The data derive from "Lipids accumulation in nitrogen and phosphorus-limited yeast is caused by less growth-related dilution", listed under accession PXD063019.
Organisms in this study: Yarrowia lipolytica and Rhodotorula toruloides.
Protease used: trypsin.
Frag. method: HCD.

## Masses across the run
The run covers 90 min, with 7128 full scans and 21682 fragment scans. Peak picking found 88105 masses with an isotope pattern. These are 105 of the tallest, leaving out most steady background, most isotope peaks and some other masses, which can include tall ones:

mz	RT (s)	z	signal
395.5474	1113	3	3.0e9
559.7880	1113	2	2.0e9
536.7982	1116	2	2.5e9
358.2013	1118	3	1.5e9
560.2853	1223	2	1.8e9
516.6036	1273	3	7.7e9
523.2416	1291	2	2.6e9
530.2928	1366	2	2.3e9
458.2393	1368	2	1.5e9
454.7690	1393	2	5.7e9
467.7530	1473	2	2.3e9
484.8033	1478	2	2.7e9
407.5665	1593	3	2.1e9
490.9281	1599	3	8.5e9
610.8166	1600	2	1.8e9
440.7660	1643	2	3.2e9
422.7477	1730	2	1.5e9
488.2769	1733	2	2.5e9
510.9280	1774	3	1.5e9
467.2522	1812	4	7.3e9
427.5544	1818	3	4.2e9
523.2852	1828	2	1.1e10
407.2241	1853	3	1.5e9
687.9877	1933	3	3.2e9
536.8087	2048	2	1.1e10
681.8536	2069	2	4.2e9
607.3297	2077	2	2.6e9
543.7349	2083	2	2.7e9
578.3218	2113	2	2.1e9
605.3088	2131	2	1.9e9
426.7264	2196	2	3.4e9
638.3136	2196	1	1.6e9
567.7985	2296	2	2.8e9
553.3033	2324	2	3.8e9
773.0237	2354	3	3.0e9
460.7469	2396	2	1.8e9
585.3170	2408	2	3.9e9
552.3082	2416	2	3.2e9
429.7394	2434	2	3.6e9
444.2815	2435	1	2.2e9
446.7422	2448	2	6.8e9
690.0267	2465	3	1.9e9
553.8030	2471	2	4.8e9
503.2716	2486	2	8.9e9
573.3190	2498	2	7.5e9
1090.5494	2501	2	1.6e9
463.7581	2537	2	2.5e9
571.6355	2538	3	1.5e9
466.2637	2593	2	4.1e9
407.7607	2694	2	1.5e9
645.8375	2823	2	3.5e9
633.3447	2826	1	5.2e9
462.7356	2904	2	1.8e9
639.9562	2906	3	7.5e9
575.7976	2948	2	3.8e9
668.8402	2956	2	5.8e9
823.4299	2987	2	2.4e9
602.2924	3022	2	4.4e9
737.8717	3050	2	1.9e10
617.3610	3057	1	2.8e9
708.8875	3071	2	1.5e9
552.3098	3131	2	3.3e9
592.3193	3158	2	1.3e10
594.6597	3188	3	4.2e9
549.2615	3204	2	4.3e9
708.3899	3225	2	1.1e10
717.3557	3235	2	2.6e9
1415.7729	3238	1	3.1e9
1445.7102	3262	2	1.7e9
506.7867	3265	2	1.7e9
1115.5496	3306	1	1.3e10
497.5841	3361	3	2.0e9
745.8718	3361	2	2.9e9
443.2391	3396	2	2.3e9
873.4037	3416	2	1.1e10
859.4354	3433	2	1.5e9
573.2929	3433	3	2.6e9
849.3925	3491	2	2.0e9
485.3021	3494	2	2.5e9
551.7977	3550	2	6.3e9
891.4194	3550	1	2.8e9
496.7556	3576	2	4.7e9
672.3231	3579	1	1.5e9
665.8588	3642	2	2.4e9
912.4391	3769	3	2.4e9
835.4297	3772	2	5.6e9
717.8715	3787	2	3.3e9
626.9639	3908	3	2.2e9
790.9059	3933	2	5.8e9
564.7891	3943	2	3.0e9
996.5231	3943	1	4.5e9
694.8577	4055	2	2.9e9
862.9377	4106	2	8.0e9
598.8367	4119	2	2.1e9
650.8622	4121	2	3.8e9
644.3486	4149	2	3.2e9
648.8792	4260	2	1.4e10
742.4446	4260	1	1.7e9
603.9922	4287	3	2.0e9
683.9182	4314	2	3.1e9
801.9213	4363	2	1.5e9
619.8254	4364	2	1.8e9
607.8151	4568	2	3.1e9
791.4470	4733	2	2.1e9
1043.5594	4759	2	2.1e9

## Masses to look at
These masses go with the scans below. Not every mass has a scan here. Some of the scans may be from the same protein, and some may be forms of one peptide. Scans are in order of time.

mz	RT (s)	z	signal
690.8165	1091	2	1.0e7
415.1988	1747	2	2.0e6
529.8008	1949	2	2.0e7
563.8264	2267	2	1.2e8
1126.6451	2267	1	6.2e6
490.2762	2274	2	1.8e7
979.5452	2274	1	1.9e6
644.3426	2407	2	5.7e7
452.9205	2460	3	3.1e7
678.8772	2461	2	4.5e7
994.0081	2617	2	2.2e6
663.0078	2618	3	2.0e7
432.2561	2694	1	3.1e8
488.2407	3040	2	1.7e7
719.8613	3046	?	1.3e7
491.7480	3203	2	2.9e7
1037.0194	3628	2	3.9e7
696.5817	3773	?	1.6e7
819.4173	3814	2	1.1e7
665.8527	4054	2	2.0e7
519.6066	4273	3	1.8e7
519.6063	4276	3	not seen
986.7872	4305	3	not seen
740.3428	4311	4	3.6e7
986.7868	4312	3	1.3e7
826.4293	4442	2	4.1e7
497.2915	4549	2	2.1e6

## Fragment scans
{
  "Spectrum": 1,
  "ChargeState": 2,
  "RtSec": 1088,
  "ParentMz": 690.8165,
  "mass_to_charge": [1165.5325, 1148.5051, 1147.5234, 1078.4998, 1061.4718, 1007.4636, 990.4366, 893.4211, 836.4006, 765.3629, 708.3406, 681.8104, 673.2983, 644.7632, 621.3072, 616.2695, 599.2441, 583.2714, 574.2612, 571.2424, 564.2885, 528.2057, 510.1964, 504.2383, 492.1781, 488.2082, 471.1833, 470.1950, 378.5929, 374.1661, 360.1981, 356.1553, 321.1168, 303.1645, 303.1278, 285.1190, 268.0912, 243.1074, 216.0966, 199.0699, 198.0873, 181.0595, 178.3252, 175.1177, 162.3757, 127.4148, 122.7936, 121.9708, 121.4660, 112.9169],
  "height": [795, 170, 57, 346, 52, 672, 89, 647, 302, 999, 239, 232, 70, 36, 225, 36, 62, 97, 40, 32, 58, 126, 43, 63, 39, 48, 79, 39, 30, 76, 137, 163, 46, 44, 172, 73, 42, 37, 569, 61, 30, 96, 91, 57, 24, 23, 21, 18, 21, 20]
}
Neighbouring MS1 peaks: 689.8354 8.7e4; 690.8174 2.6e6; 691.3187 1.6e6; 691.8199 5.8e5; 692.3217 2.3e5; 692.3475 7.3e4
Peak identities: y1 +R (175.1177); y3 +GQ (360.1981); y5 +GF (564.2885); y6 +G (621.3072); y7 +S (708.3406); y8 +G (765.3629); y9 +A (836.4006); y10 +G (893.4211); y11 +N (1007.4636); y11++ (504.2383); y12 +A (1078.4998); y13 +S (1165.5325); y13++ (583.2714); b2 +SQ (216.0966); b3 +S (303.1278); b4 +A (374.1661); b5 +N (488.2082); b7 +GA (616.2695); y11-NH3 (990.4366); y12-NH3 (1061.4718); y13-H2O (1147.5234); y13-NH3 (1148.5051); y13-H2O++ (574.2612); b2-H2O (198.0873); b2-NH3 (199.0699); b3-H2O (285.1190); b4-H2O (356.1553); b5-H2O (470.1950); b5-NH3 (471.1833); b6-NH3 (528.2057); b7-NH3 (599.2441); prec-H2O++ (681.8104); internal-ANG (243.1074)
Potential peptides:
* SQSANGAGSGGFGQR [confident]
Protein: Eukaryotic translation initiation factor 2A (FGENESH: predicted gene_2.535, A0A0K3CAE2)

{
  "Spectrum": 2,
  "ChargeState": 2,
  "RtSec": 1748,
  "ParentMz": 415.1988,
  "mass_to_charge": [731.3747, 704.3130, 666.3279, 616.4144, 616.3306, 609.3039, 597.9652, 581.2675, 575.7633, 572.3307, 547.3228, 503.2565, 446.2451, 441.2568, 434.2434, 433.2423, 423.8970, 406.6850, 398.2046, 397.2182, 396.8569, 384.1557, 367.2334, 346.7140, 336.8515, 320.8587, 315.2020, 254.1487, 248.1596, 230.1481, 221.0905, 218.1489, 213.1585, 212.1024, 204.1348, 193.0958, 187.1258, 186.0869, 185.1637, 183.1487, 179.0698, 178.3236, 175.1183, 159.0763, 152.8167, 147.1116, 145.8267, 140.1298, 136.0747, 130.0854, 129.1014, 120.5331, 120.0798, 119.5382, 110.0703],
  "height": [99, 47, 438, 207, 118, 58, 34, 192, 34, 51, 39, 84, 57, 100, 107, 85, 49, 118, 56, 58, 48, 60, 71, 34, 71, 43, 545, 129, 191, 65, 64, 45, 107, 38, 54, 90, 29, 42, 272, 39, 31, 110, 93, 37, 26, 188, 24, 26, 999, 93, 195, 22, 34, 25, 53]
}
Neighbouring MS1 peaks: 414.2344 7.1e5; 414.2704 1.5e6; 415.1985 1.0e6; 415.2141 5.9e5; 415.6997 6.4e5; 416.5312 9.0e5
Peak identities: y1 +K (147.1116); y2 +A (218.1489); y3 +P (315.2020); y4 +M (446.2451); y5 +Y (609.3039); y6 +G (666.3279); b2 +YG (221.0905); b3 +Y (384.1557); y1-H2O (129.1014); y1-NH3 (130.0854); a2 (193.0958); prec-NH3++ (406.6850); imm. Y (136.0747)
Potential peptides:
* YGYMPAK [confident]
Protein: Eukaryotic translation initiation factor 2A (FGENESH: predicted gene_2.535, A0A0K3CAE2)

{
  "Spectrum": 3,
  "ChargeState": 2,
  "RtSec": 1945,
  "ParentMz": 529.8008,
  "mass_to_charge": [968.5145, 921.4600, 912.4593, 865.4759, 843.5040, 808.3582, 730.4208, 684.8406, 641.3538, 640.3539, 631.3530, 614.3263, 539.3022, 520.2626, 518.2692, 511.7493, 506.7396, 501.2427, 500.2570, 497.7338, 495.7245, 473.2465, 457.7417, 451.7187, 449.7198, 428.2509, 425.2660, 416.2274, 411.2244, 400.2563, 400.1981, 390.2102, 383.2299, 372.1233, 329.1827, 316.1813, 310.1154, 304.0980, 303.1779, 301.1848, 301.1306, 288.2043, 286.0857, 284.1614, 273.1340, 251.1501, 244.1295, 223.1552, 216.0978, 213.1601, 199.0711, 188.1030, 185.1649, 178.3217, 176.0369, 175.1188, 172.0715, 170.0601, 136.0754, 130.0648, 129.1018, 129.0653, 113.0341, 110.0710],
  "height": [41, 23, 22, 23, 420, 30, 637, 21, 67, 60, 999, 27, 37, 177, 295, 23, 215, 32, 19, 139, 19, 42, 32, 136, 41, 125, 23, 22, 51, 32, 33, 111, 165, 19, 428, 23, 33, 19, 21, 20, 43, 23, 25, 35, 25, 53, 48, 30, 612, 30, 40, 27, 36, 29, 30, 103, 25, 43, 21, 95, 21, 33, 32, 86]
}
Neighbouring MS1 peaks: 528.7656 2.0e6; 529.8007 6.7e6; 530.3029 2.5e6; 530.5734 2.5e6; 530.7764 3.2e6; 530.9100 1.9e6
Peak identities: y1 +R (175.1188); y2 +Q (303.1779); y3 +S (390.2102); y4 +Q (518.2692); y5 +I (631.3530); y5++ (316.1813); y6 +V (730.4208); y7 +L (843.5040); b2 +TN (216.0978); b3 +L (329.1827); b4 +V (428.2509); y4-H2O (500.2570); y4-NH3 (501.2427); y5-NH3 (614.3263); b2-NH3 (199.0711); b4-NH3 (411.2244); a2 (188.1030); a3 (301.1848); a4 (400.2563); internal-LV-CO (185.1649); internal-LV (213.1601)
Potential peptides:
* TNLVIQSQR [confident]
Protein: Decapping nuclease (FGENESH: predicted gene_1.385, A0A0K3C4H9)

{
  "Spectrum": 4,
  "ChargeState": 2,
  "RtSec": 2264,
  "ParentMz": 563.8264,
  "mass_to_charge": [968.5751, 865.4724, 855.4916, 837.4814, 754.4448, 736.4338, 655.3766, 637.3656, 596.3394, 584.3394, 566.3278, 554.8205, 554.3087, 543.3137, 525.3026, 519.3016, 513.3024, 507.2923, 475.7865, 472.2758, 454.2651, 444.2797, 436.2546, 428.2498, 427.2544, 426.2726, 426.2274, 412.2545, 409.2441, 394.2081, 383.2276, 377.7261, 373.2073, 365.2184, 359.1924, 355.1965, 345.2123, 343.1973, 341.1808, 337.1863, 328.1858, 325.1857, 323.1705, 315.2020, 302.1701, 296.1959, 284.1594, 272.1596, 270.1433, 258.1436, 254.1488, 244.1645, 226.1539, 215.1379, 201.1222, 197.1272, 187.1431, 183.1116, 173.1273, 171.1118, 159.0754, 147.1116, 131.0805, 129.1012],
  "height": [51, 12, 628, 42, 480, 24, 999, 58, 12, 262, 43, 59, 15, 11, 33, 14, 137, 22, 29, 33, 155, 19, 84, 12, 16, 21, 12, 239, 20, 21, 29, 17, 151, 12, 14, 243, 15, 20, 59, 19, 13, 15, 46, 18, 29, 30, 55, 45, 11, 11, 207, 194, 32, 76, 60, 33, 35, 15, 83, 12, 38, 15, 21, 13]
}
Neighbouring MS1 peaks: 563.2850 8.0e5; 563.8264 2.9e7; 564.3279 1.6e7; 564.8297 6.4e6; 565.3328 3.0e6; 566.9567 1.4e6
Peak identities: y1 +K (147.1116); y2 +P (244.1645); y3 +A (315.2020); y4 +P (412.2545); y5 +T (513.3024); y6 +A (584.3394); y7 +A (655.3766); y8 +V (754.4448); y8++ (377.7261); y9 +T (855.4916); y9++ (428.2498); y10 +I (968.5751); b2 +AS (159.0754); b3 +I (272.1596); b4 +T (373.2073); b5 +V (472.2758); b6 +A (543.3137); y1-H2O (129.1012); y2-H2O (226.1539); y6-H2O (566.3278); y6-NH3++ (284.1594); y7-H2O (637.3656); y8-H2O (736.4338); y9-H2O (837.4814); y10-H2O++ (475.7865); y11-H2O++ (519.3016); b3-H2O (254.1488); b4-H2O (355.1965); b5-H2O (454.2651); b6-H2O (525.3026); b7-H2O (596.3394); b10-H2O (865.4724); a2 (131.0805); a4 (345.2123); a5 (444.2797); prec-H2O++ (554.8205); internal-VA (171.1118); internal-SI-CO (173.1273); internal-SI-H2O (183.1116); internal-IT-CO (187.1431); internal-IT-H2O (197.1272); internal-SI (201.1222); internal-IT (215.1379); internal-ATP (270.1433); internal-SIT (302.1701); internal-AATP (341.1808); internal-TVAA (343.1973)
Potential peptides:
* ASITVAATPAPK [confident]
Protein: Eukaryotic translation initiation factor 2A (FGENESH: predicted gene_2.535, A0A0K3CAE2)

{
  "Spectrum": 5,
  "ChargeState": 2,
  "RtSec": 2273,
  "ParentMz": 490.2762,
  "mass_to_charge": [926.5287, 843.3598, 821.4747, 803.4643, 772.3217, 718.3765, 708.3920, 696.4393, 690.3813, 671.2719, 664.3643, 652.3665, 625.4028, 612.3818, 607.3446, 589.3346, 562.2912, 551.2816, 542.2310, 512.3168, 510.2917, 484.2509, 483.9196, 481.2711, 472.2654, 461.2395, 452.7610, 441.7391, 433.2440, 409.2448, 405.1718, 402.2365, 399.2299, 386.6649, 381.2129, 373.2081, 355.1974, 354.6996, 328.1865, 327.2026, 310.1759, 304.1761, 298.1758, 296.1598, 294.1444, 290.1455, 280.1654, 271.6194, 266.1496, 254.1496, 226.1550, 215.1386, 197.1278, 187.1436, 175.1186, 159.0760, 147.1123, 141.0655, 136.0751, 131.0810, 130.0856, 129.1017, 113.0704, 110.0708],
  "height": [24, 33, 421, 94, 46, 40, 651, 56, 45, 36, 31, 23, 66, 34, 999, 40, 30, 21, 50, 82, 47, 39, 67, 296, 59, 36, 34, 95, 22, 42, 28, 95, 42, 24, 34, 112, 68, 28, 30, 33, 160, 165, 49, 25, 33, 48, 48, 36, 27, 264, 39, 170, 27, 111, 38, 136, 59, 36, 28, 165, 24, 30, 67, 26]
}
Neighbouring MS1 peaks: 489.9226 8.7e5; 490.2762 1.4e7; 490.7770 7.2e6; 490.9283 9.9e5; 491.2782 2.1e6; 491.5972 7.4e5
Peak identities: y1 +K (147.1123); y2 +Y (310.1759); y3 +V (409.2448); y4 +T (510.2917); y5 +P (607.3446); y5++ (304.1761); y6 +T (708.3920); y6++ (354.6996); y7 +L (821.4747); b2 +GT (159.0760); b4 +LT (373.2081); y1-H2O (129.1017); y1-NH3 (130.0856); y5-H2O (589.3346); y6-H2O (690.3813); y7-H2O (803.4643); y7-H2O++ (402.2365); y8-H2O++ (452.7610); b2-H2O (141.0655); b3-H2O (254.1496); b4-H2O (355.1974); b7-H2O (652.3665); a2 (131.0810); prec-H2O++ (481.2711); internal-TL-CO (187.1436); internal-TL-H2O (197.1278); internal-TL (215.1386); internal-PTV-H2O (280.1654); internal-PTV (298.1758); internal-PTVY (461.2395); imm. Y (136.0751)
Potential peptides:
* GTLTPTVYK [confident]
Protein: Eukaryotic translation initiation factor 2A (FGENESH: predicted gene_2.535, A0A0K3CAE2)

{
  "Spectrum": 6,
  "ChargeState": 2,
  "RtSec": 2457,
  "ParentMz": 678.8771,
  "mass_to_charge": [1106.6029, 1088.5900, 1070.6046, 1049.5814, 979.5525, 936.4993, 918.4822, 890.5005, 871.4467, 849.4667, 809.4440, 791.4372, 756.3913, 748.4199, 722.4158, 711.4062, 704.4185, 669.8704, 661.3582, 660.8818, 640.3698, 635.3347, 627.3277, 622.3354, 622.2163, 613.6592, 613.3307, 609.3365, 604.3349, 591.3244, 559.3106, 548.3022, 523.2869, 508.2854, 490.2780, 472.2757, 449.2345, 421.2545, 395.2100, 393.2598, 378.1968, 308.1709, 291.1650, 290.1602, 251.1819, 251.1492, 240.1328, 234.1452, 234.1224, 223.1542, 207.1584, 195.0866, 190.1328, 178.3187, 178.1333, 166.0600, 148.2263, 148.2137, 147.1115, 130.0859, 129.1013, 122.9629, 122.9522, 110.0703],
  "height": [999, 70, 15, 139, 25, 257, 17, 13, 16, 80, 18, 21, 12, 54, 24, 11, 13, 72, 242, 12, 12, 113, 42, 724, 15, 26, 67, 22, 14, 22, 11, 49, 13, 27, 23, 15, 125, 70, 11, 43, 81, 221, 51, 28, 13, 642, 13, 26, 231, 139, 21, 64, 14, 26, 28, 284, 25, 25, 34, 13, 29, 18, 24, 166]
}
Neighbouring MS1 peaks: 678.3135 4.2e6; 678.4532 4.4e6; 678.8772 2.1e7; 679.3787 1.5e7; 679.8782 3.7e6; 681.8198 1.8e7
Peak identities: y1 +K (147.1115); y2 +S (234.1452); y3 +G (291.1650); y4 +S (378.1968); y5 +A (449.2345); y6 +V (548.3022); y7 +S (635.3347); y8 +L (748.4199); y9 +T (849.4667); y10 +S (936.4993); y11 +L (1049.5814); y12 +G (1106.6029); y13++ +H (622.3354); b2 +IH (251.1492); b3 +G (308.1709); b4 +L (421.2545); b5 +S (508.2854); b6 +T (609.3365); b7 +L (722.4158); b8 +S (809.4440); b10 +VA (979.5525); b10++ (490.2780); y1-H2O (129.1013); y1-NH3 (130.0859); y10-H2O (918.4822); y12-H2O (1088.5900); y13-H2O++ (613.3307); b3-H2O (290.1602); b6-H2O (591.3244); b8-H2O (791.4372); b9-H2O (890.5005); a2 (223.1542); a4 (393.2598); prec-H2O++ (669.8704); internal-HG (195.0866); imm. H (110.0703)
Potential peptides:
* IHGLSTLSVASGSK [confident]
Protein: Eukaryotic translation initiation factor 2A (FGENESH: predicted gene_2.535, A0A0K3CAE2)

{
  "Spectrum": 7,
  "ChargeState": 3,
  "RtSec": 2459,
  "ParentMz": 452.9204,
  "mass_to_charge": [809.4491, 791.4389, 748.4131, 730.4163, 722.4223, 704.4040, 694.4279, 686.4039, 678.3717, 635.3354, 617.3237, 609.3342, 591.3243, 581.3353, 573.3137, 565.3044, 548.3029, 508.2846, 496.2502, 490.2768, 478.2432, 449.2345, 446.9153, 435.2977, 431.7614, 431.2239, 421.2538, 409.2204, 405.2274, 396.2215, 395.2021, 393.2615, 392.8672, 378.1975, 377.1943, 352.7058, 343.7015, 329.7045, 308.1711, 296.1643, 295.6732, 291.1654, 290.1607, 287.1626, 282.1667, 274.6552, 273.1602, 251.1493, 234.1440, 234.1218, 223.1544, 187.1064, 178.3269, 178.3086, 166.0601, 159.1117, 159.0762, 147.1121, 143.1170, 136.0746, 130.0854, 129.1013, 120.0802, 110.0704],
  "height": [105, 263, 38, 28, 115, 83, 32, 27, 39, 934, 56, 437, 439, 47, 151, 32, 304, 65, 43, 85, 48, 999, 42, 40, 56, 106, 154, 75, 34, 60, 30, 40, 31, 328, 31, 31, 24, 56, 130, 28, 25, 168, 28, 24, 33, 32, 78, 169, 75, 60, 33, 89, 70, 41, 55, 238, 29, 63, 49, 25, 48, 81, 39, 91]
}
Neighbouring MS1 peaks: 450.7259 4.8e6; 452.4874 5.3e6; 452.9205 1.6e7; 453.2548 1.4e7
The same neutral mass as scan 6, at another charge and at about the same time. Shared peaks include scan 6's y1, y2, y3, y4, y5, y6, y7 and y8.
Peak identities: y1 +K (147.1121); y2 +S (234.1440); y3 +G (291.1654); y4 +S (378.1975); y5 +A (449.2345); y6 +V (548.3029); y6++ (274.6552); y7 +S (635.3354); y8 +L (748.4131); b2 +IH (251.1493); b3 +G (308.1711); b4 +L (421.2538); b5 +S (508.2846); b6 +T (609.3342); b7 +L (722.4223); b8 +S (809.4491); b8++ (405.2274); b10++ +VA (490.2768); y1-H2O (129.1013); y1-NH3 (130.0854); y5-H2O (431.2239); y7-H2O (617.3237); b3-H2O (290.1607); b6-H2O (591.3243); b6-H2O++ (296.1643); b7-H2O (704.4040); b7-H2O++ (352.7058); b8-H2O (791.4389); b8-H2O++ (396.2215); a2 (223.1544); a4 (393.2615); a6 (581.3353); prec-H2O+++ (446.9153); internal-AS (159.0762); internal-SV-CO (159.1117); internal-SV (187.1064); internal-HGLS (395.2021); imm. H (110.0704)
Potential peptides:
* IHGLSTLSVASGSK [confident]
Protein: Eukaryotic translation initiation factor 2A (FGENESH: predicted gene_2.535, A0A0K3CAE2)

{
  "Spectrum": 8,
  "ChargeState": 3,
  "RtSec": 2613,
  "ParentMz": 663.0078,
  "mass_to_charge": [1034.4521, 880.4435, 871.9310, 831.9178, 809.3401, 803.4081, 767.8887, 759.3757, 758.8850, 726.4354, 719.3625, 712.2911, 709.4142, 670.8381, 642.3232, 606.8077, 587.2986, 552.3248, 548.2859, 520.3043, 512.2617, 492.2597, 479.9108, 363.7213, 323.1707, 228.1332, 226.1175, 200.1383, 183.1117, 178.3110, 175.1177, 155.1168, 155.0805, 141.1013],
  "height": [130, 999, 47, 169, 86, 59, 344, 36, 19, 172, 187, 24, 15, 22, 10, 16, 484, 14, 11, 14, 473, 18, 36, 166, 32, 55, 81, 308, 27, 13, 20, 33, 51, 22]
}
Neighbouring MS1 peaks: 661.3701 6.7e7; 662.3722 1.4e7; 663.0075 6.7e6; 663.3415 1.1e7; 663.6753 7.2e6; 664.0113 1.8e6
Peak identities: y1 +R (175.1177); y6 (726.4354); y6++ (363.7213); y11++ (606.8077); y12++ +A (642.3232); y13++ +G (670.8381); y14++ +P (719.3625); y15++ +P (767.8887); y16++ +A (803.4081); y17++ +G (831.9178); y18++ +P (880.4435); y18+++ (587.2986); b2 +NI (228.1332); y6-NH3 (709.4142); y15-H2O++ (758.8850); y15-NH3++ (759.3757); y18-NH3++ (871.9310); a2 (200.1383); internal-PG (155.0805); internal-PGA (226.1175); internal-PGAP (323.1707); internal-PLANR (552.3248)
Potential peptides:
* NIPGAPPGAGQGEDPLANRR [confident]
Protein: Eukaryotic translation initiation factor 2A (FGENESH: predicted gene_2.535, A0A0K3CAE2)

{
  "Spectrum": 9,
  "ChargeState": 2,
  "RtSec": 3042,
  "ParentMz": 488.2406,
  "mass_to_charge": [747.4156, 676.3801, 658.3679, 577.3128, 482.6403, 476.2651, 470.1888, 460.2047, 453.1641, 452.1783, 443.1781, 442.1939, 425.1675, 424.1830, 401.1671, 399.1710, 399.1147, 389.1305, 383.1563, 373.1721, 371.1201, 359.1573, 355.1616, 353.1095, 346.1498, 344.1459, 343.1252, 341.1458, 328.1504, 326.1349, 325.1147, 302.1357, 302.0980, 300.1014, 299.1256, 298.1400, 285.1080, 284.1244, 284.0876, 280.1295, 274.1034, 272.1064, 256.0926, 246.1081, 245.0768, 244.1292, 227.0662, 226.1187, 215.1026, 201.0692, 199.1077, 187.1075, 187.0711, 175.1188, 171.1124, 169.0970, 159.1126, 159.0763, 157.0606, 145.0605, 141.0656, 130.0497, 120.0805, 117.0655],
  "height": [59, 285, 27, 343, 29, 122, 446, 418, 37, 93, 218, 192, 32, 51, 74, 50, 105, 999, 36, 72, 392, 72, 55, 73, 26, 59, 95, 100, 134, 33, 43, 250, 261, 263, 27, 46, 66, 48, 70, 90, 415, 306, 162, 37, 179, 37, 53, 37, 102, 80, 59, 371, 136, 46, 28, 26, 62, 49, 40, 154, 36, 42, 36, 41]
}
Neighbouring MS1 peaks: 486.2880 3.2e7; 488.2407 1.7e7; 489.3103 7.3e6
Peak identities: y1 +R (175.1188); y4 +GIM (476.2651); y5 +T (577.3128); y6 +V (676.3801); y7 +A (747.4156); b2 +C(nem)A (300.1014); b3 +V (399.1710); y6-H2O (658.3679); a1 (201.0692); a2 (272.1064)
Potential peptides:
* C(nem)AVTGIMR [confident]
Protein: BY PROTMAP: gi|472586906|gb|EMS24405.1| survival factor 1 [Rhodosporidium toruloides NP11] gi|647394915|emb|CDR36150.1| RHTO0S01e15368g1_1 [Rhodosporidium toruloides] (FGENESH: predicted gene_1.706, A0A0K3C8N7)

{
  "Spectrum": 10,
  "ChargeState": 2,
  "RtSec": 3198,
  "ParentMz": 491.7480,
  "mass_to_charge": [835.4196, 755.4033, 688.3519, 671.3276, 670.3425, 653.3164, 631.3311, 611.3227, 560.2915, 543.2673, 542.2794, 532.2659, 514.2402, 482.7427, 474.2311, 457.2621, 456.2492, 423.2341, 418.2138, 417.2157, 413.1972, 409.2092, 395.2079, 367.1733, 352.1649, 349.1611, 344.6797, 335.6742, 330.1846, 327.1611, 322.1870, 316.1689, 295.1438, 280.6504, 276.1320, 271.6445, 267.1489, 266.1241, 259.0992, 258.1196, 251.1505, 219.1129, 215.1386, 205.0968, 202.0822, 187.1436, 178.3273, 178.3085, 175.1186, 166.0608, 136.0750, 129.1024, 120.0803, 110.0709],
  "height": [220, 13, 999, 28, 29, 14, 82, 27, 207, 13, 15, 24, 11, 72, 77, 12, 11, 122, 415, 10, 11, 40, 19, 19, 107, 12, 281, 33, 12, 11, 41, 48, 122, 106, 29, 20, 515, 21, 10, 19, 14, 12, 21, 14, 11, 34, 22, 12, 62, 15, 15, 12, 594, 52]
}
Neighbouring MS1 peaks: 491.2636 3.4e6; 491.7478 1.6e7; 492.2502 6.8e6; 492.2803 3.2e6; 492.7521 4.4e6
Peak identities: no assignments
Potential peptides: none found

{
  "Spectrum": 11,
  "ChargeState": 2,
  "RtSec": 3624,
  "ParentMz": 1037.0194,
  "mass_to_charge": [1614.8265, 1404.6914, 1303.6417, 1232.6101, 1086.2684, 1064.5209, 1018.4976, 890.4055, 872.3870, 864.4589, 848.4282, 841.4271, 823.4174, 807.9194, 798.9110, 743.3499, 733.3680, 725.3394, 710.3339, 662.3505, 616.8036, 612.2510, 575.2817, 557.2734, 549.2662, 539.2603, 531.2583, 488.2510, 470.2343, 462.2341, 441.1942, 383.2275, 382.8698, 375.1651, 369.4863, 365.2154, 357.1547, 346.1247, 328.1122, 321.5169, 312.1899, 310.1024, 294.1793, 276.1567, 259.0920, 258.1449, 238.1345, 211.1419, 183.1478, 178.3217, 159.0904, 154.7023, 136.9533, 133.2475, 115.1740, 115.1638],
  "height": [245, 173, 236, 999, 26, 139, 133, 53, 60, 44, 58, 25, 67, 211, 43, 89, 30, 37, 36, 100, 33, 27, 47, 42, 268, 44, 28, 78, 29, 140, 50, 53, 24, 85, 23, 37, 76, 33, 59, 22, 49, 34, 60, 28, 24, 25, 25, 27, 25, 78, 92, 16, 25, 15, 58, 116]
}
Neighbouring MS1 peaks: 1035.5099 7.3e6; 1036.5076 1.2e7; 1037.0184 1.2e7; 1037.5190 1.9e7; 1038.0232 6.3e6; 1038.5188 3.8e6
Peak identities: y10 (1064.5209); y12 +PA (1232.6101); y12++ (616.8036); y13 +A (1303.6417); y14 +T (1404.6914); y16 +PL (1614.8265); y16++ (807.9194); y17++ +L (864.4589); b2 +EE (259.0920); b3 +S (346.1247); b8 (841.4271); y4-H2O (488.2510); y16-H2O++ (798.9110); b3-H2O (328.1122); b4-H2O (441.1942); b8-H2O (823.4174); internal-LP-CO (183.1478); internal-LP (211.1419); internal-PLT-H2O (294.1793); internal-PLT (312.1899); internal-PLTA (383.2275)
Potential peptides:
* EESLPLTAPAPSSSSLETTR [fairly confident]
Protein: FGENESH: predicted gene_3.98 protein (FGENESH: predicted gene_3.98, A0A0K3CF28)

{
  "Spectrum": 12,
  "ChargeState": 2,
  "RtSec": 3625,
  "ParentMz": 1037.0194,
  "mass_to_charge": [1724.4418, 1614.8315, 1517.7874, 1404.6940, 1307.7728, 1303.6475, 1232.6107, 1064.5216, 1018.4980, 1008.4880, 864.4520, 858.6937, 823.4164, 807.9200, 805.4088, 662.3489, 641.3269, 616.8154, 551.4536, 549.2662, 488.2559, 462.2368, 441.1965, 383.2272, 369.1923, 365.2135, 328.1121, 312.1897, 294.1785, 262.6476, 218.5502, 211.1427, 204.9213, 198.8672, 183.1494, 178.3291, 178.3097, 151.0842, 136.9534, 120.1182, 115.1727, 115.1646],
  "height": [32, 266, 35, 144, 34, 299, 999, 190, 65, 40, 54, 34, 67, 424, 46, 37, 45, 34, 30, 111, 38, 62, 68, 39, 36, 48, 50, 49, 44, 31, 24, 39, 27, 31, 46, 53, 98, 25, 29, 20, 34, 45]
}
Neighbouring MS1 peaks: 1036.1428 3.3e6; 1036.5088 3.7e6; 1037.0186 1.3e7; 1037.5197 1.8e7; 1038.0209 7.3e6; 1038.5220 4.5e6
The same precursor as scan 11 and at about the same time. The peaks in common include that scan's y10, y12, y12++, y13, y14, y16 and y16++.
Peak identities: y10 (1064.5216); y12 +PA (1232.6107); y12++ (616.8154); y13 +A (1303.6475); y14 +T (1404.6940); y15 +L (1517.7874); y16 +P (1614.8315); y16++ (807.9200); b3-H2O (328.1121); b4-H2O (441.1965); b8-H2O (823.4164); internal-LP-CO (183.1494); internal-LP (211.1427); internal-PLT-H2O (294.1785); internal-PLT (312.1897); internal-PLTA (383.2272)
Potential peptides:
* EESLPLTAPAPSSSSLETTR [fairly confident]
Protein: FGENESH: predicted gene_3.98 protein (FGENESH: predicted gene_3.98, A0A0K3CF28)

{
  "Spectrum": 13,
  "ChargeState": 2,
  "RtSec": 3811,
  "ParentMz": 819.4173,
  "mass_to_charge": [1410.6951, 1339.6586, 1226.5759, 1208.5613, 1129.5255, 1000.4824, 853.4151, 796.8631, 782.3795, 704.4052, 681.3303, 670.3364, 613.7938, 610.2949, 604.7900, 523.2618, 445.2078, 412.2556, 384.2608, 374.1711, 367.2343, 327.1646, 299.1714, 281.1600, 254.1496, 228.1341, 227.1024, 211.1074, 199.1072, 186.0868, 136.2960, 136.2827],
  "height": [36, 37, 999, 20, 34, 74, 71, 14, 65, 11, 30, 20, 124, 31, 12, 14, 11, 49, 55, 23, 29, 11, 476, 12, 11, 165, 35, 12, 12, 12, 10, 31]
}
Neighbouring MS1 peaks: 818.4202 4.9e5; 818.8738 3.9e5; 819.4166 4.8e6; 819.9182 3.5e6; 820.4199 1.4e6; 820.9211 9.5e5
Peak identities: y4 (523.2618); y5 +S (610.2949); y6 +A (681.3303); y7 +T (782.3795); y8 +A (853.4151); y9 +F (1000.4824); y10 +E (1129.5255); y11 +P (1226.5759); y11++ (613.7938); y12 +L (1339.6586); y12++ (670.3364); y13 +A (1410.6951); b2 +IN (228.1341); b3 +A (299.1714); b4 +L (412.2556); y11-H2O (1208.5613); y11-H2O++ (604.7900); b2-NH3 (211.1074); b3-H2O (281.1600); a4 (384.2608); internal-NA (186.0868); internal-PE-CO (199.1072); internal-PE (227.1024); internal-PEF (374.1711); internal-PEFA (445.2078)
Potential peptides:
* INALPEFATASANYR [confident]
Protein: FGENESH: predicted gene_3.98 protein (FGENESH: predicted gene_3.98, A0A0K3CF28)

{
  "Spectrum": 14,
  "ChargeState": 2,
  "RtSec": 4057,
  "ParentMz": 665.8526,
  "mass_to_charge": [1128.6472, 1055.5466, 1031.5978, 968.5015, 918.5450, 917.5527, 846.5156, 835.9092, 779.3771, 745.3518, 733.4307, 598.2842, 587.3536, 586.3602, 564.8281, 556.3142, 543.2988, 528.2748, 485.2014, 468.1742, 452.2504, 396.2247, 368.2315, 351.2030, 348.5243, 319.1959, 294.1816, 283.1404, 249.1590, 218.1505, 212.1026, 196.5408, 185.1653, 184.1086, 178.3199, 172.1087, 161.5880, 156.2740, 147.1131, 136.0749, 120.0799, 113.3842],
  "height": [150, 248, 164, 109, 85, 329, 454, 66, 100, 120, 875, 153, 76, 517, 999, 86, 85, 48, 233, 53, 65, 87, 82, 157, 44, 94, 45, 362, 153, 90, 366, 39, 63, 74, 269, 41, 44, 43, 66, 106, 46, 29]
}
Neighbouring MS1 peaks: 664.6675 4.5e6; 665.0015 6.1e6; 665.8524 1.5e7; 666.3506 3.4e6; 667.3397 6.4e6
Peak identities: y1 +K (147.1131); y2 +A (218.1505); y3 +T (319.1959); y6 +GPL (586.3602); y7 +F (733.4307); y8 +L (846.5156); y9 +A (917.5527); y10 +N (1031.5978); y11 +P (1128.6472); y11++ (564.8281); b5 (485.2014); b6 +L (598.2842); b7 +F (745.3518); y11-NH3++ (556.3142); b5-NH3 (468.1742); internal-PN-CO (184.1086); internal-PN (212.1026); internal-PNA (283.1404); internal-PNAL (396.2247); internal-PNALF (543.2988); imm. F (120.0799)
Potential peptides:
* SDPNALFGPLTAK [confident]
Protein: BY PROTMAP: gi|472586906|gb|EMS24405.1| survival factor 1 [Rhodosporidium toruloides NP11] gi|647394915|emb|CDR36150.1| RHTO0S01e15368g1_1 [Rhodosporidium toruloides] (FGENESH: predicted gene_1.706, A0A0K3C8N7)

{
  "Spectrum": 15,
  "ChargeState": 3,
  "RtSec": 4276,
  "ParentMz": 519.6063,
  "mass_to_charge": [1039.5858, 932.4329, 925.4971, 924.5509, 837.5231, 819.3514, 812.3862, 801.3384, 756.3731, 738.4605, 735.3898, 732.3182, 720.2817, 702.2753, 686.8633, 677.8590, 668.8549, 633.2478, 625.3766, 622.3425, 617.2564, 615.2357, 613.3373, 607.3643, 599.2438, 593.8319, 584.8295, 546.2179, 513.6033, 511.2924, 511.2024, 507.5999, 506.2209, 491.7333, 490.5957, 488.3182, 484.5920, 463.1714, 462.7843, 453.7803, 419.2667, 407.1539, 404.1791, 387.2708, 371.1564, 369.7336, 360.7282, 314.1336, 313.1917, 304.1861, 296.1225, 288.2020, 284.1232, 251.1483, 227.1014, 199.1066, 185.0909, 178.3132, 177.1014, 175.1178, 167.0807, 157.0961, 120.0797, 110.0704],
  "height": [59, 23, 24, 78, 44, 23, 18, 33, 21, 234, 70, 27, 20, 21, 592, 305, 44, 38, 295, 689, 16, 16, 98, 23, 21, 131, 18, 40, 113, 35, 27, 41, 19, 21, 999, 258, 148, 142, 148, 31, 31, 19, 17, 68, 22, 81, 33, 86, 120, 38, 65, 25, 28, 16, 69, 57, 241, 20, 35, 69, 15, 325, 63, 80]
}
Peak identities: y1 +R (175.1178); y2 +I (288.2020); y3 +V (387.2708); y4 +T (488.3182); y5 +H (625.3766); y5++ (313.1917); y6 +L (738.4605); y6++ (369.7336); y7 +V (837.5231); y7++ (419.2667); y8++ +S (462.7843); y9 +D (1039.5858); y10++ +F (593.8319); y11++ +G (622.3425); y12++ +E (686.8633); y13++ +P (735.3898); y13+++ (490.5957); b2 +SP (185.0909); b3 +E (314.1336); b4 +G (371.1564); b6 +FD (633.2478); b7 +S (720.2817); b8 +V (819.3514); b9 +L (932.4329); y5-H2O (607.3643); y5-H2O++ (304.1861); y6-H2O++ (360.7282); y8-H2O++ (453.7803); y9-H2O++ (511.2924); y10-H2O++ (584.8295); y11-H2O++ (613.3373); y12-H2O++ (677.8590); b2-H2O (167.0807); b3-H2O (296.1225); b6-H2O (615.2357); b7-H2O (702.2753); b8-H2O (801.3384); a2 (157.0961); prec-H2O+++ (513.6033); internal-PE-CO (199.1066); internal-PE (227.1014); internal-LH (251.1483); internal-PEG (284.1232); internal-GFDS (407.1539); internal-PEGFD (546.2179); imm. H (110.0704); imm. F (120.0797)
Potential peptides:
* SPEGFDSVLHTVIR [confident]
Protein: Proteophosphoglycan ppg4 (AAT19DRAFT_13073, A0A2T0ADH0)

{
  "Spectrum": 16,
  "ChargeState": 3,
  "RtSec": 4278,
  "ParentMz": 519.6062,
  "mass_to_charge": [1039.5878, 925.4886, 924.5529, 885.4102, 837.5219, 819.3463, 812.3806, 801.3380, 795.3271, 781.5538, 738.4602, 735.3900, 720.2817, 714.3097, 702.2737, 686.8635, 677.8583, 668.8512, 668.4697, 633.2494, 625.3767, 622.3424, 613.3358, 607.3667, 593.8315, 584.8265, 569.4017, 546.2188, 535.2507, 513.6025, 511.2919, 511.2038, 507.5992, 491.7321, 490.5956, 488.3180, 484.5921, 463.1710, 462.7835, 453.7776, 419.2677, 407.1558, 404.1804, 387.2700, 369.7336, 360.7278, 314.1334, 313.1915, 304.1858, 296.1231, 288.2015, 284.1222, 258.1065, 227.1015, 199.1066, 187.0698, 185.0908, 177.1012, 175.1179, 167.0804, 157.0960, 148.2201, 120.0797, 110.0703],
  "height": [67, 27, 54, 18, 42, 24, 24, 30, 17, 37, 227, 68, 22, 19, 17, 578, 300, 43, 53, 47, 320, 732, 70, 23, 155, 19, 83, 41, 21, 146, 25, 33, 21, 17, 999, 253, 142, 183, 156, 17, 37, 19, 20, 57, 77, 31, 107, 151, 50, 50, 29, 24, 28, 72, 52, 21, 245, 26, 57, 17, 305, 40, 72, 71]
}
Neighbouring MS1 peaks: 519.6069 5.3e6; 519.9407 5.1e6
The same precursor as scan 15 and at about the same time. Shared peaks include scan 15's y7++, y8++, y9, y10++, y11++, y12++, y13++ and y13+++.
Peak identities: y1 +R (175.1179); y2 +I (288.2015); y3 +V (387.2700); y4 +T (488.3180); y5 +H (625.3767); y5++ (313.1915); y6 +L (738.4602); y6++ (369.7336); y7 +V (837.5219); y7++ (419.2677); y8 +S (924.5529); y8++ (462.7835); y9 +D (1039.5878); y10++ +F (593.8315); y11++ +G (622.3424); y12++ +E (686.8635); y13++ +P (735.3900); y13+++ (490.5956); b2 +SP (185.0908); b3 +E (314.1334); b6 +GFD (633.2494); b7 +S (720.2817); b8 +V (819.3463); b10++ +LH (535.2507); y5-H2O (607.3667); y5-H2O++ (304.1858); y6-H2O++ (360.7278); y8-H2O++ (453.7776); y9-H2O++ (511.2919); y10-H2O++ (584.8265); y11-H2O++ (613.3358); y12-H2O++ (677.8583); b2-H2O (167.0804); b3-H2O (296.1231); b7-H2O (702.2737); b8-H2O (801.3380); a2 (157.0960); prec-H2O+++ (513.6025); internal-EG (187.0698); internal-PE-CO (199.1066); internal-PE (227.1015); internal-PEG (284.1222); internal-GFDS (407.1558); internal-PEGFD (546.2188); imm. H (110.0703); imm. F (120.0797)
Potential peptides:
* SPEGFDSVLHTVIR [confident]
Protein: Proteophosphoglycan ppg4 (AAT19DRAFT_13073, A0A2T0ADH0)
Looks chimeric with: AGELVPLVLK, 2+, precursor 519.83. Ions: b3 (258.1065); y5 (569.4017); y6 (668.4697); y7 (781.5538)

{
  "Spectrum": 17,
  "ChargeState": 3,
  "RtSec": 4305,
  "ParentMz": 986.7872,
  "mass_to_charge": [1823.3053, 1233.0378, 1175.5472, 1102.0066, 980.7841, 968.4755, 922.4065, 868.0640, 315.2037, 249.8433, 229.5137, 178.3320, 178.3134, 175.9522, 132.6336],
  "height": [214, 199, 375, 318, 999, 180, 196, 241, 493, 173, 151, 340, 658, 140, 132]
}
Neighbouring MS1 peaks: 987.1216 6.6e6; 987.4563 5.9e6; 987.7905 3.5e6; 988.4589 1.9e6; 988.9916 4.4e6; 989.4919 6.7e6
Peak identities: y3 +PAK (315.2037); y19++ (1102.0066); b21++ (1175.5472); prec-H2O+++ (980.7841)
Potential peptides:
* EGGIHDFAWSPNDREFAVTYGYMPAK [tentative]
Protein: Eukaryotic translation initiation factor 2A (FGENESH: predicted gene_2.535, A0A0K3CAE2), if the peptide is right

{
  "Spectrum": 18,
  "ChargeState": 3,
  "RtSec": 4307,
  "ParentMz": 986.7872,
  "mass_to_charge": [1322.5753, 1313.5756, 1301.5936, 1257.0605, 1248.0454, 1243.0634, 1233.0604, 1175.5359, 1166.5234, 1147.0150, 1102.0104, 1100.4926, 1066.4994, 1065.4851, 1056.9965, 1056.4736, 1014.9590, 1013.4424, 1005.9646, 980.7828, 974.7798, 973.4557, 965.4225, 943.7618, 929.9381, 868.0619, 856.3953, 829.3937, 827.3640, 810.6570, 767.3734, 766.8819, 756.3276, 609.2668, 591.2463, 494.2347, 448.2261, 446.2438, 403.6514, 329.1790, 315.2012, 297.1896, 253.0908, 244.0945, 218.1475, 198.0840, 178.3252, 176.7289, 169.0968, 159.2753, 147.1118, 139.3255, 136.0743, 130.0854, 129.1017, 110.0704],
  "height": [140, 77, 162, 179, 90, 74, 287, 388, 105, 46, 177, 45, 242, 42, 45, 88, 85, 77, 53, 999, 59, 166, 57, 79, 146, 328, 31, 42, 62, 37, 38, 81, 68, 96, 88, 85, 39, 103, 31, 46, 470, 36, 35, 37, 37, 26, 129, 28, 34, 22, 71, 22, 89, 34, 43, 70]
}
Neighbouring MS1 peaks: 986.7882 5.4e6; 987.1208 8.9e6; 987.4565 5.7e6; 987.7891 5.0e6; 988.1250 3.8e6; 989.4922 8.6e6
Compared with scan 2, the neutral mass is about 2128.96 Da heavier. Shared peaks include scan 2's y1, y2, y3 and y4.
Peak identities: y1 +K (147.1118); y2 +A (218.1475); y3 +P (315.2012); y4 +M (446.2438); y7 +YGY (829.3937); y13++ (766.8819); y16++ +PND (929.9381); y17++ +S (973.4557); y18++ +W (1066.4994); y19++ +A (1102.0104); y21++ +DF (1233.0604); y22++ +H (1301.5936); b3 +EGG (244.0945); b5 +IH (494.2347); b6 +D (609.2668); b7 +F (756.3276); b8 +A (827.3640); b9 +W (1013.4424); b10 +S (1100.4926); b17++ (965.4225); b18++ +V (1014.9590); b19++ +T (1065.4851); b20++ +Y (1147.0150); b21++ +G (1175.5359); b22++ +Y (1257.0605); b23++ +M (1322.5753); y1-H2O (129.1017); y1-NH3 (130.0854); y3-H2O (297.1896); b6-H2O (591.2463); b18-H2O++ (1005.9646); b19-H2O++ (1056.4736); b21-H2O++ (1166.5234); b22-H2O++ (1248.0454); b23-H2O++ (1313.5756); prec-H2O+++ (980.7828); internal-PA (169.0968); internal-HD (253.0908); imm. H (110.0704); imm. Y (136.0743)
Potential peptides:
* EGGIHDFAWSPNDREFAVTYGYMPAK [confident]
Protein: Eukaryotic translation initiation factor 2A (FGENESH: predicted gene_2.535, A0A0K3CAE2)

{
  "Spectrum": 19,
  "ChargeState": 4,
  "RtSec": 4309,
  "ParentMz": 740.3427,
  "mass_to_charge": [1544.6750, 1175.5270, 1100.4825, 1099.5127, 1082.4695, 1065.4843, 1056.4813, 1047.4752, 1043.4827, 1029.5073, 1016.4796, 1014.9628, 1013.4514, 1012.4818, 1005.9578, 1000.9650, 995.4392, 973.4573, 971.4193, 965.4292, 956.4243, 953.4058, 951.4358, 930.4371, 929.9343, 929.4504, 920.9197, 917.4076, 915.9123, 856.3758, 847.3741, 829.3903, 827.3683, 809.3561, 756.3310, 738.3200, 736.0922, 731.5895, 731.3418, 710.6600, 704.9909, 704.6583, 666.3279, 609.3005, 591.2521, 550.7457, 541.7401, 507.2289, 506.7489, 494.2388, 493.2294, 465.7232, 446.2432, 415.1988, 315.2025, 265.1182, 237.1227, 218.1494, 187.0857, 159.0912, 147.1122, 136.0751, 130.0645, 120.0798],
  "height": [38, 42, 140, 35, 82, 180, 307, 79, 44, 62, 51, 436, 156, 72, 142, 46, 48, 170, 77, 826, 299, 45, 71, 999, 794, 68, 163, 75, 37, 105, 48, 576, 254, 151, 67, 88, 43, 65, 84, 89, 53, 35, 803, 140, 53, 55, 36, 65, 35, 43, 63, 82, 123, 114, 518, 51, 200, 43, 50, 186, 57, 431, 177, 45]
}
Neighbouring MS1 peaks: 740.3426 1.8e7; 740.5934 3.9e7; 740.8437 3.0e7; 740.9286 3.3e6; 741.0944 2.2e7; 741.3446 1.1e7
Same neutral mass as scan 18, at another charge and at about the same time. Recurring here: that scan's b21++, y1, y2, y3, y4, y7, y16++ and y17++.
Peak identities: y1 +K (147.1122); y2 +A (218.1494); y3 +P (315.2025); y4 +M (446.2432); y5 +Y (609.3005); y6 +G (666.3279); y7 +Y (829.3903); y7++ (415.1988); y8 +T (930.4371); y8++ (465.7232); y9 +V (1029.5073); y16++ (929.9343); y17++ +S (973.4573); b5 (494.2388); b7 +DF (756.3310); b8 +A (827.3683); b9 +W (1013.4514); b9++ (507.2289); b10 +S (1100.4825); b10++ (550.7457); b15++ (856.3758); b17++ +FA (965.4292); b18++ +V (1014.9628); b19++ +T (1065.4843); b19+++ (710.6600); b21++ +YG (1175.5270); y9-NH3 (1012.4818); y9-NH3++ (506.7489); b6-H2O (591.2521); b7-H2O (738.3200); b8-H2O (809.3561); b9-H2O (995.4392); b10-H2O (1082.4695); b10-H2O++ (541.7401); b15-H2O++ (847.3741); b17-H2O++ (956.4243); b18-H2O++ (1005.9578); b19-H2O++ (1056.4813); prec-NH3++++ (736.0922); internal-TY-CO (237.1227); internal-TY (265.1182); imm. F (120.0798); imm. Y (136.0751); imm. W (159.0912)
Potential peptides:
* EGGIHDFAWSPNDREFAVTYGYMPAK [confident]
Protein: Eukaryotic translation initiation factor 2A (FGENESH: predicted gene_2.535, A0A0K3CAE2)

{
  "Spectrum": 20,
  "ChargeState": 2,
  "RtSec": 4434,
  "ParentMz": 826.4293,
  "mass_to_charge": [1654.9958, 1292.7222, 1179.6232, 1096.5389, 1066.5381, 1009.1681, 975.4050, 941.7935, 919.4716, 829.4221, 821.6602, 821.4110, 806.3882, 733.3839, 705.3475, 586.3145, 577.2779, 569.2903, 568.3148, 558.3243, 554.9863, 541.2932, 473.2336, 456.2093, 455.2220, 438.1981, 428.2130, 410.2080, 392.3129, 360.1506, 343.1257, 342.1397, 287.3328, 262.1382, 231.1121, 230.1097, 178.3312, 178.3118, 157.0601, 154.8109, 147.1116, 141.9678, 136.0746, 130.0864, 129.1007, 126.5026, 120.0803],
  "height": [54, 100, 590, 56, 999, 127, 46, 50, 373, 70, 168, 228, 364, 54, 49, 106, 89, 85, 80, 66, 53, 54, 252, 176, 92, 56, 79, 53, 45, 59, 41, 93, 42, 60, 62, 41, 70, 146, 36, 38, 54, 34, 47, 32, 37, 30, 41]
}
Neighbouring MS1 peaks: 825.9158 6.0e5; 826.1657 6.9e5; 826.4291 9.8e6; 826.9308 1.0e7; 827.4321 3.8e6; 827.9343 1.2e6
Peak identities: y1 +K (147.1116); y2 +D (262.1382); y5 +TDV (577.2779); y6 +Q (705.3475); y7 +T (806.3882); y8 +L (919.4716); y9 +F (1066.5381); y10 +L (1179.6232); y11 +L (1292.7222); b4 (360.1506); b5 +L (473.2336); b6 +L (586.3145); b7 +F (733.3839); y1-H2O (129.1007); y1-NH3 (130.0864); b4-H2O (342.1397); b4-NH3 (343.1257); b5-H2O (455.2220); b5-NH3 (456.2093); b6-H2O (568.3148); b6-NH3 (569.2903); a6 (558.3243); imm. F (120.0803)
Potential peptides:
* SGTNLLFLTQTDVDK [confident]
Protein: Eukaryotic translation initiation factor 2A (FGENESH: predicted gene_2.535, A0A0K3CAE2)

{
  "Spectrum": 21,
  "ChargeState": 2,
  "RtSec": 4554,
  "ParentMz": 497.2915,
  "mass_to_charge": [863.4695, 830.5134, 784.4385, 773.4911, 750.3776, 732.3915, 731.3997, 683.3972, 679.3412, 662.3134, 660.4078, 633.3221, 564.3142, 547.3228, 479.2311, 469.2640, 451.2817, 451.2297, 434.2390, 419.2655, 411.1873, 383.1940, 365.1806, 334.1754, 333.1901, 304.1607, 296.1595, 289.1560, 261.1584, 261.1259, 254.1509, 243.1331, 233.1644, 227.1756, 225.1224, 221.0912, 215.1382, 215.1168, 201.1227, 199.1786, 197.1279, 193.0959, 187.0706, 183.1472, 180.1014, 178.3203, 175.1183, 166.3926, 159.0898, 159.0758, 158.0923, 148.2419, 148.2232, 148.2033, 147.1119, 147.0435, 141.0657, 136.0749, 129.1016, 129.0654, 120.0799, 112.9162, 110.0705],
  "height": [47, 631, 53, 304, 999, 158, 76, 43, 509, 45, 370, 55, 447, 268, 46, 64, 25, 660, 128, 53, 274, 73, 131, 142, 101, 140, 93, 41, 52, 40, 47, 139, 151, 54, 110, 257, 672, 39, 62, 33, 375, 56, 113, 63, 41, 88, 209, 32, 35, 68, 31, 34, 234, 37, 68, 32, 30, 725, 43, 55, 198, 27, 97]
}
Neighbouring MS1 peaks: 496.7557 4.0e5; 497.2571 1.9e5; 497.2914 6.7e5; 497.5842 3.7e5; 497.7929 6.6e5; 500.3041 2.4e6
Peak identities: y1 +K (147.1119); y2 +W (333.1901); y3 +T (434.2390); y4 +L (547.3228); y5 +L (660.4078); y6 +L (773.4911); y7 +G (830.5134); b2 +YG (221.0912); b3 +L (334.1754); y1-H2O (129.1016); a2 (193.0959); imm. Y (136.0749); imm. W (159.0898)
Potential peptides:
* YGLLLTWK [confident]
Protein: FGENESH: predicted gene_3.98 protein (FGENESH: predicted gene_3.98, A0A0K3CF28)

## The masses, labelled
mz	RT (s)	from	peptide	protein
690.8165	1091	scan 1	SQSANGAGSGGFGQR	Eukaryotic translation initiation factor 2A (A0A0K3CAE2)
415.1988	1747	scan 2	YGYMPAK	Eukaryotic translation initiation factor 2A (A0A0K3CAE2)
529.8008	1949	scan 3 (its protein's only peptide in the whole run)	TNLVIQSQR	Decapping nuclease (A0A0K3C4H9) (rests on one peptide)
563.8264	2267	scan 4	ASITVAATPAPK	Eukaryotic translation initiation factor 2A (A0A0K3CAE2)
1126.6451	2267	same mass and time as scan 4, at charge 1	ASITVAATPAPK	Eukaryotic translation initiation factor 2A (A0A0K3CAE2)
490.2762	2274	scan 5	GTLTPTVYK	Eukaryotic translation initiation factor 2A (A0A0K3CAE2)
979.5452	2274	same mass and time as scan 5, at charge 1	GTLTPTVYK	Eukaryotic translation initiation factor 2A (A0A0K3CAE2)
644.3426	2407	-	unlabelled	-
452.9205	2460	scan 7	IHGLSTLSVASGSK	Eukaryotic translation initiation factor 2A (A0A0K3CAE2)
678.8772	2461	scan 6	IHGLSTLSVASGSK	Eukaryotic translation initiation factor 2A (A0A0K3CAE2)
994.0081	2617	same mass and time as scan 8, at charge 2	NIPGAPPGAGQGEDPLANRR	Eukaryotic translation initiation factor 2A (A0A0K3CAE2)
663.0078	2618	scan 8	NIPGAPPGAGQGEDPLANRR	Eukaryotic translation initiation factor 2A (A0A0K3CAE2)
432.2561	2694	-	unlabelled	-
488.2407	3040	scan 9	C(nem)AVTGIMR	BY PROTMAP: gi|472586906|gb|EMS24405.1| survival factor 1 [Rhodosporidium toruloides NP11] gi|647394915|emb|CDR36150.1| RHTO0S01e15368g1_1 [Rhodosporidium toruloides] (A0A0K3C8N7)
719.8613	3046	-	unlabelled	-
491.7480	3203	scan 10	unlabelled	-
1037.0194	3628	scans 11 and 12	EESLPLTAPAPSSSSLETTR	FGENESH: predicted gene_3.98 protein (A0A0K3CF28)
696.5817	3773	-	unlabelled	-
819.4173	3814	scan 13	INALPEFATASANYR	FGENESH: predicted gene_3.98 protein (A0A0K3CF28)
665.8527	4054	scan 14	SDPNALFGPLTAK	BY PROTMAP: gi|472586906|gb|EMS24405.1| survival factor 1 [Rhodosporidium toruloides NP11] gi|647394915|emb|CDR36150.1| RHTO0S01e15368g1_1 [Rhodosporidium toruloides] (A0A0K3C8N7)
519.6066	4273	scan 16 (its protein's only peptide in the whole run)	SPEGFDSVLHTVIR	Proteophosphoglycan ppg4 (A0A2T0ADH0) (rests on one peptide)
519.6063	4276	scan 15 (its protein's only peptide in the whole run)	SPEGFDSVLHTVIR	Proteophosphoglycan ppg4 (A0A2T0ADH0) (rests on one peptide)
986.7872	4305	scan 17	EGGIHDFAWSPNDREFAVTYGYMPAK (uncertain)	Eukaryotic translation initiation factor 2A (A0A0K3CAE2), if the peptide is right
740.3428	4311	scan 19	EGGIHDFAWSPNDREFAVTYGYMPAK	Eukaryotic translation initiation factor 2A (A0A0K3CAE2)
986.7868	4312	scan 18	EGGIHDFAWSPNDREFAVTYGYMPAK	Eukaryotic translation initiation factor 2A (A0A0K3CAE2)
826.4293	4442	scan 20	SGTNLLFLTQTDVDK	Eukaryotic translation initiation factor 2A (A0A0K3CAE2)
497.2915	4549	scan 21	YGLLLTWK	FGENESH: predicted gene_3.98 protein (A0A0K3CF28)

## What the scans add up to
- Scans 1, 2, 4, 5, 6, 7, 8, 18, 19 and 20: 8 peptides of Eukaryotic translation initiation factor 2A (FGENESH: predicted gene_2.535, A0A0K3CAE2). These scans cover residues 199-212, 227-241, 270-295, 427-438, 453-461, 482-496 and 500-519 of its 622 residues. Scan 17 may belong here too.
- Scans 9 and 14: 2 peptides of BY PROTMAP: gi|472586906|gb|EMS24405.1| survival factor 1 [Rhodosporidium toruloides NP11] gi|647394915|emb|CDR36150.1| RHTO0S01e15368g1_1 [Rhodosporidium toruloides] (FGENESH: predicted gene_1.706, A0A0K3C8N7). These scans cover residues 23-35 and 196-203 of its 424 residues.
- Scans 11, 12, 13 and 21: 3 peptides of FGENESH: predicted gene_3.98 protein (FGENESH: predicted gene_3.98, A0A0K3CF28). These scans cover residues 401-415, 563-582 and 712-719 of its 1128 residues.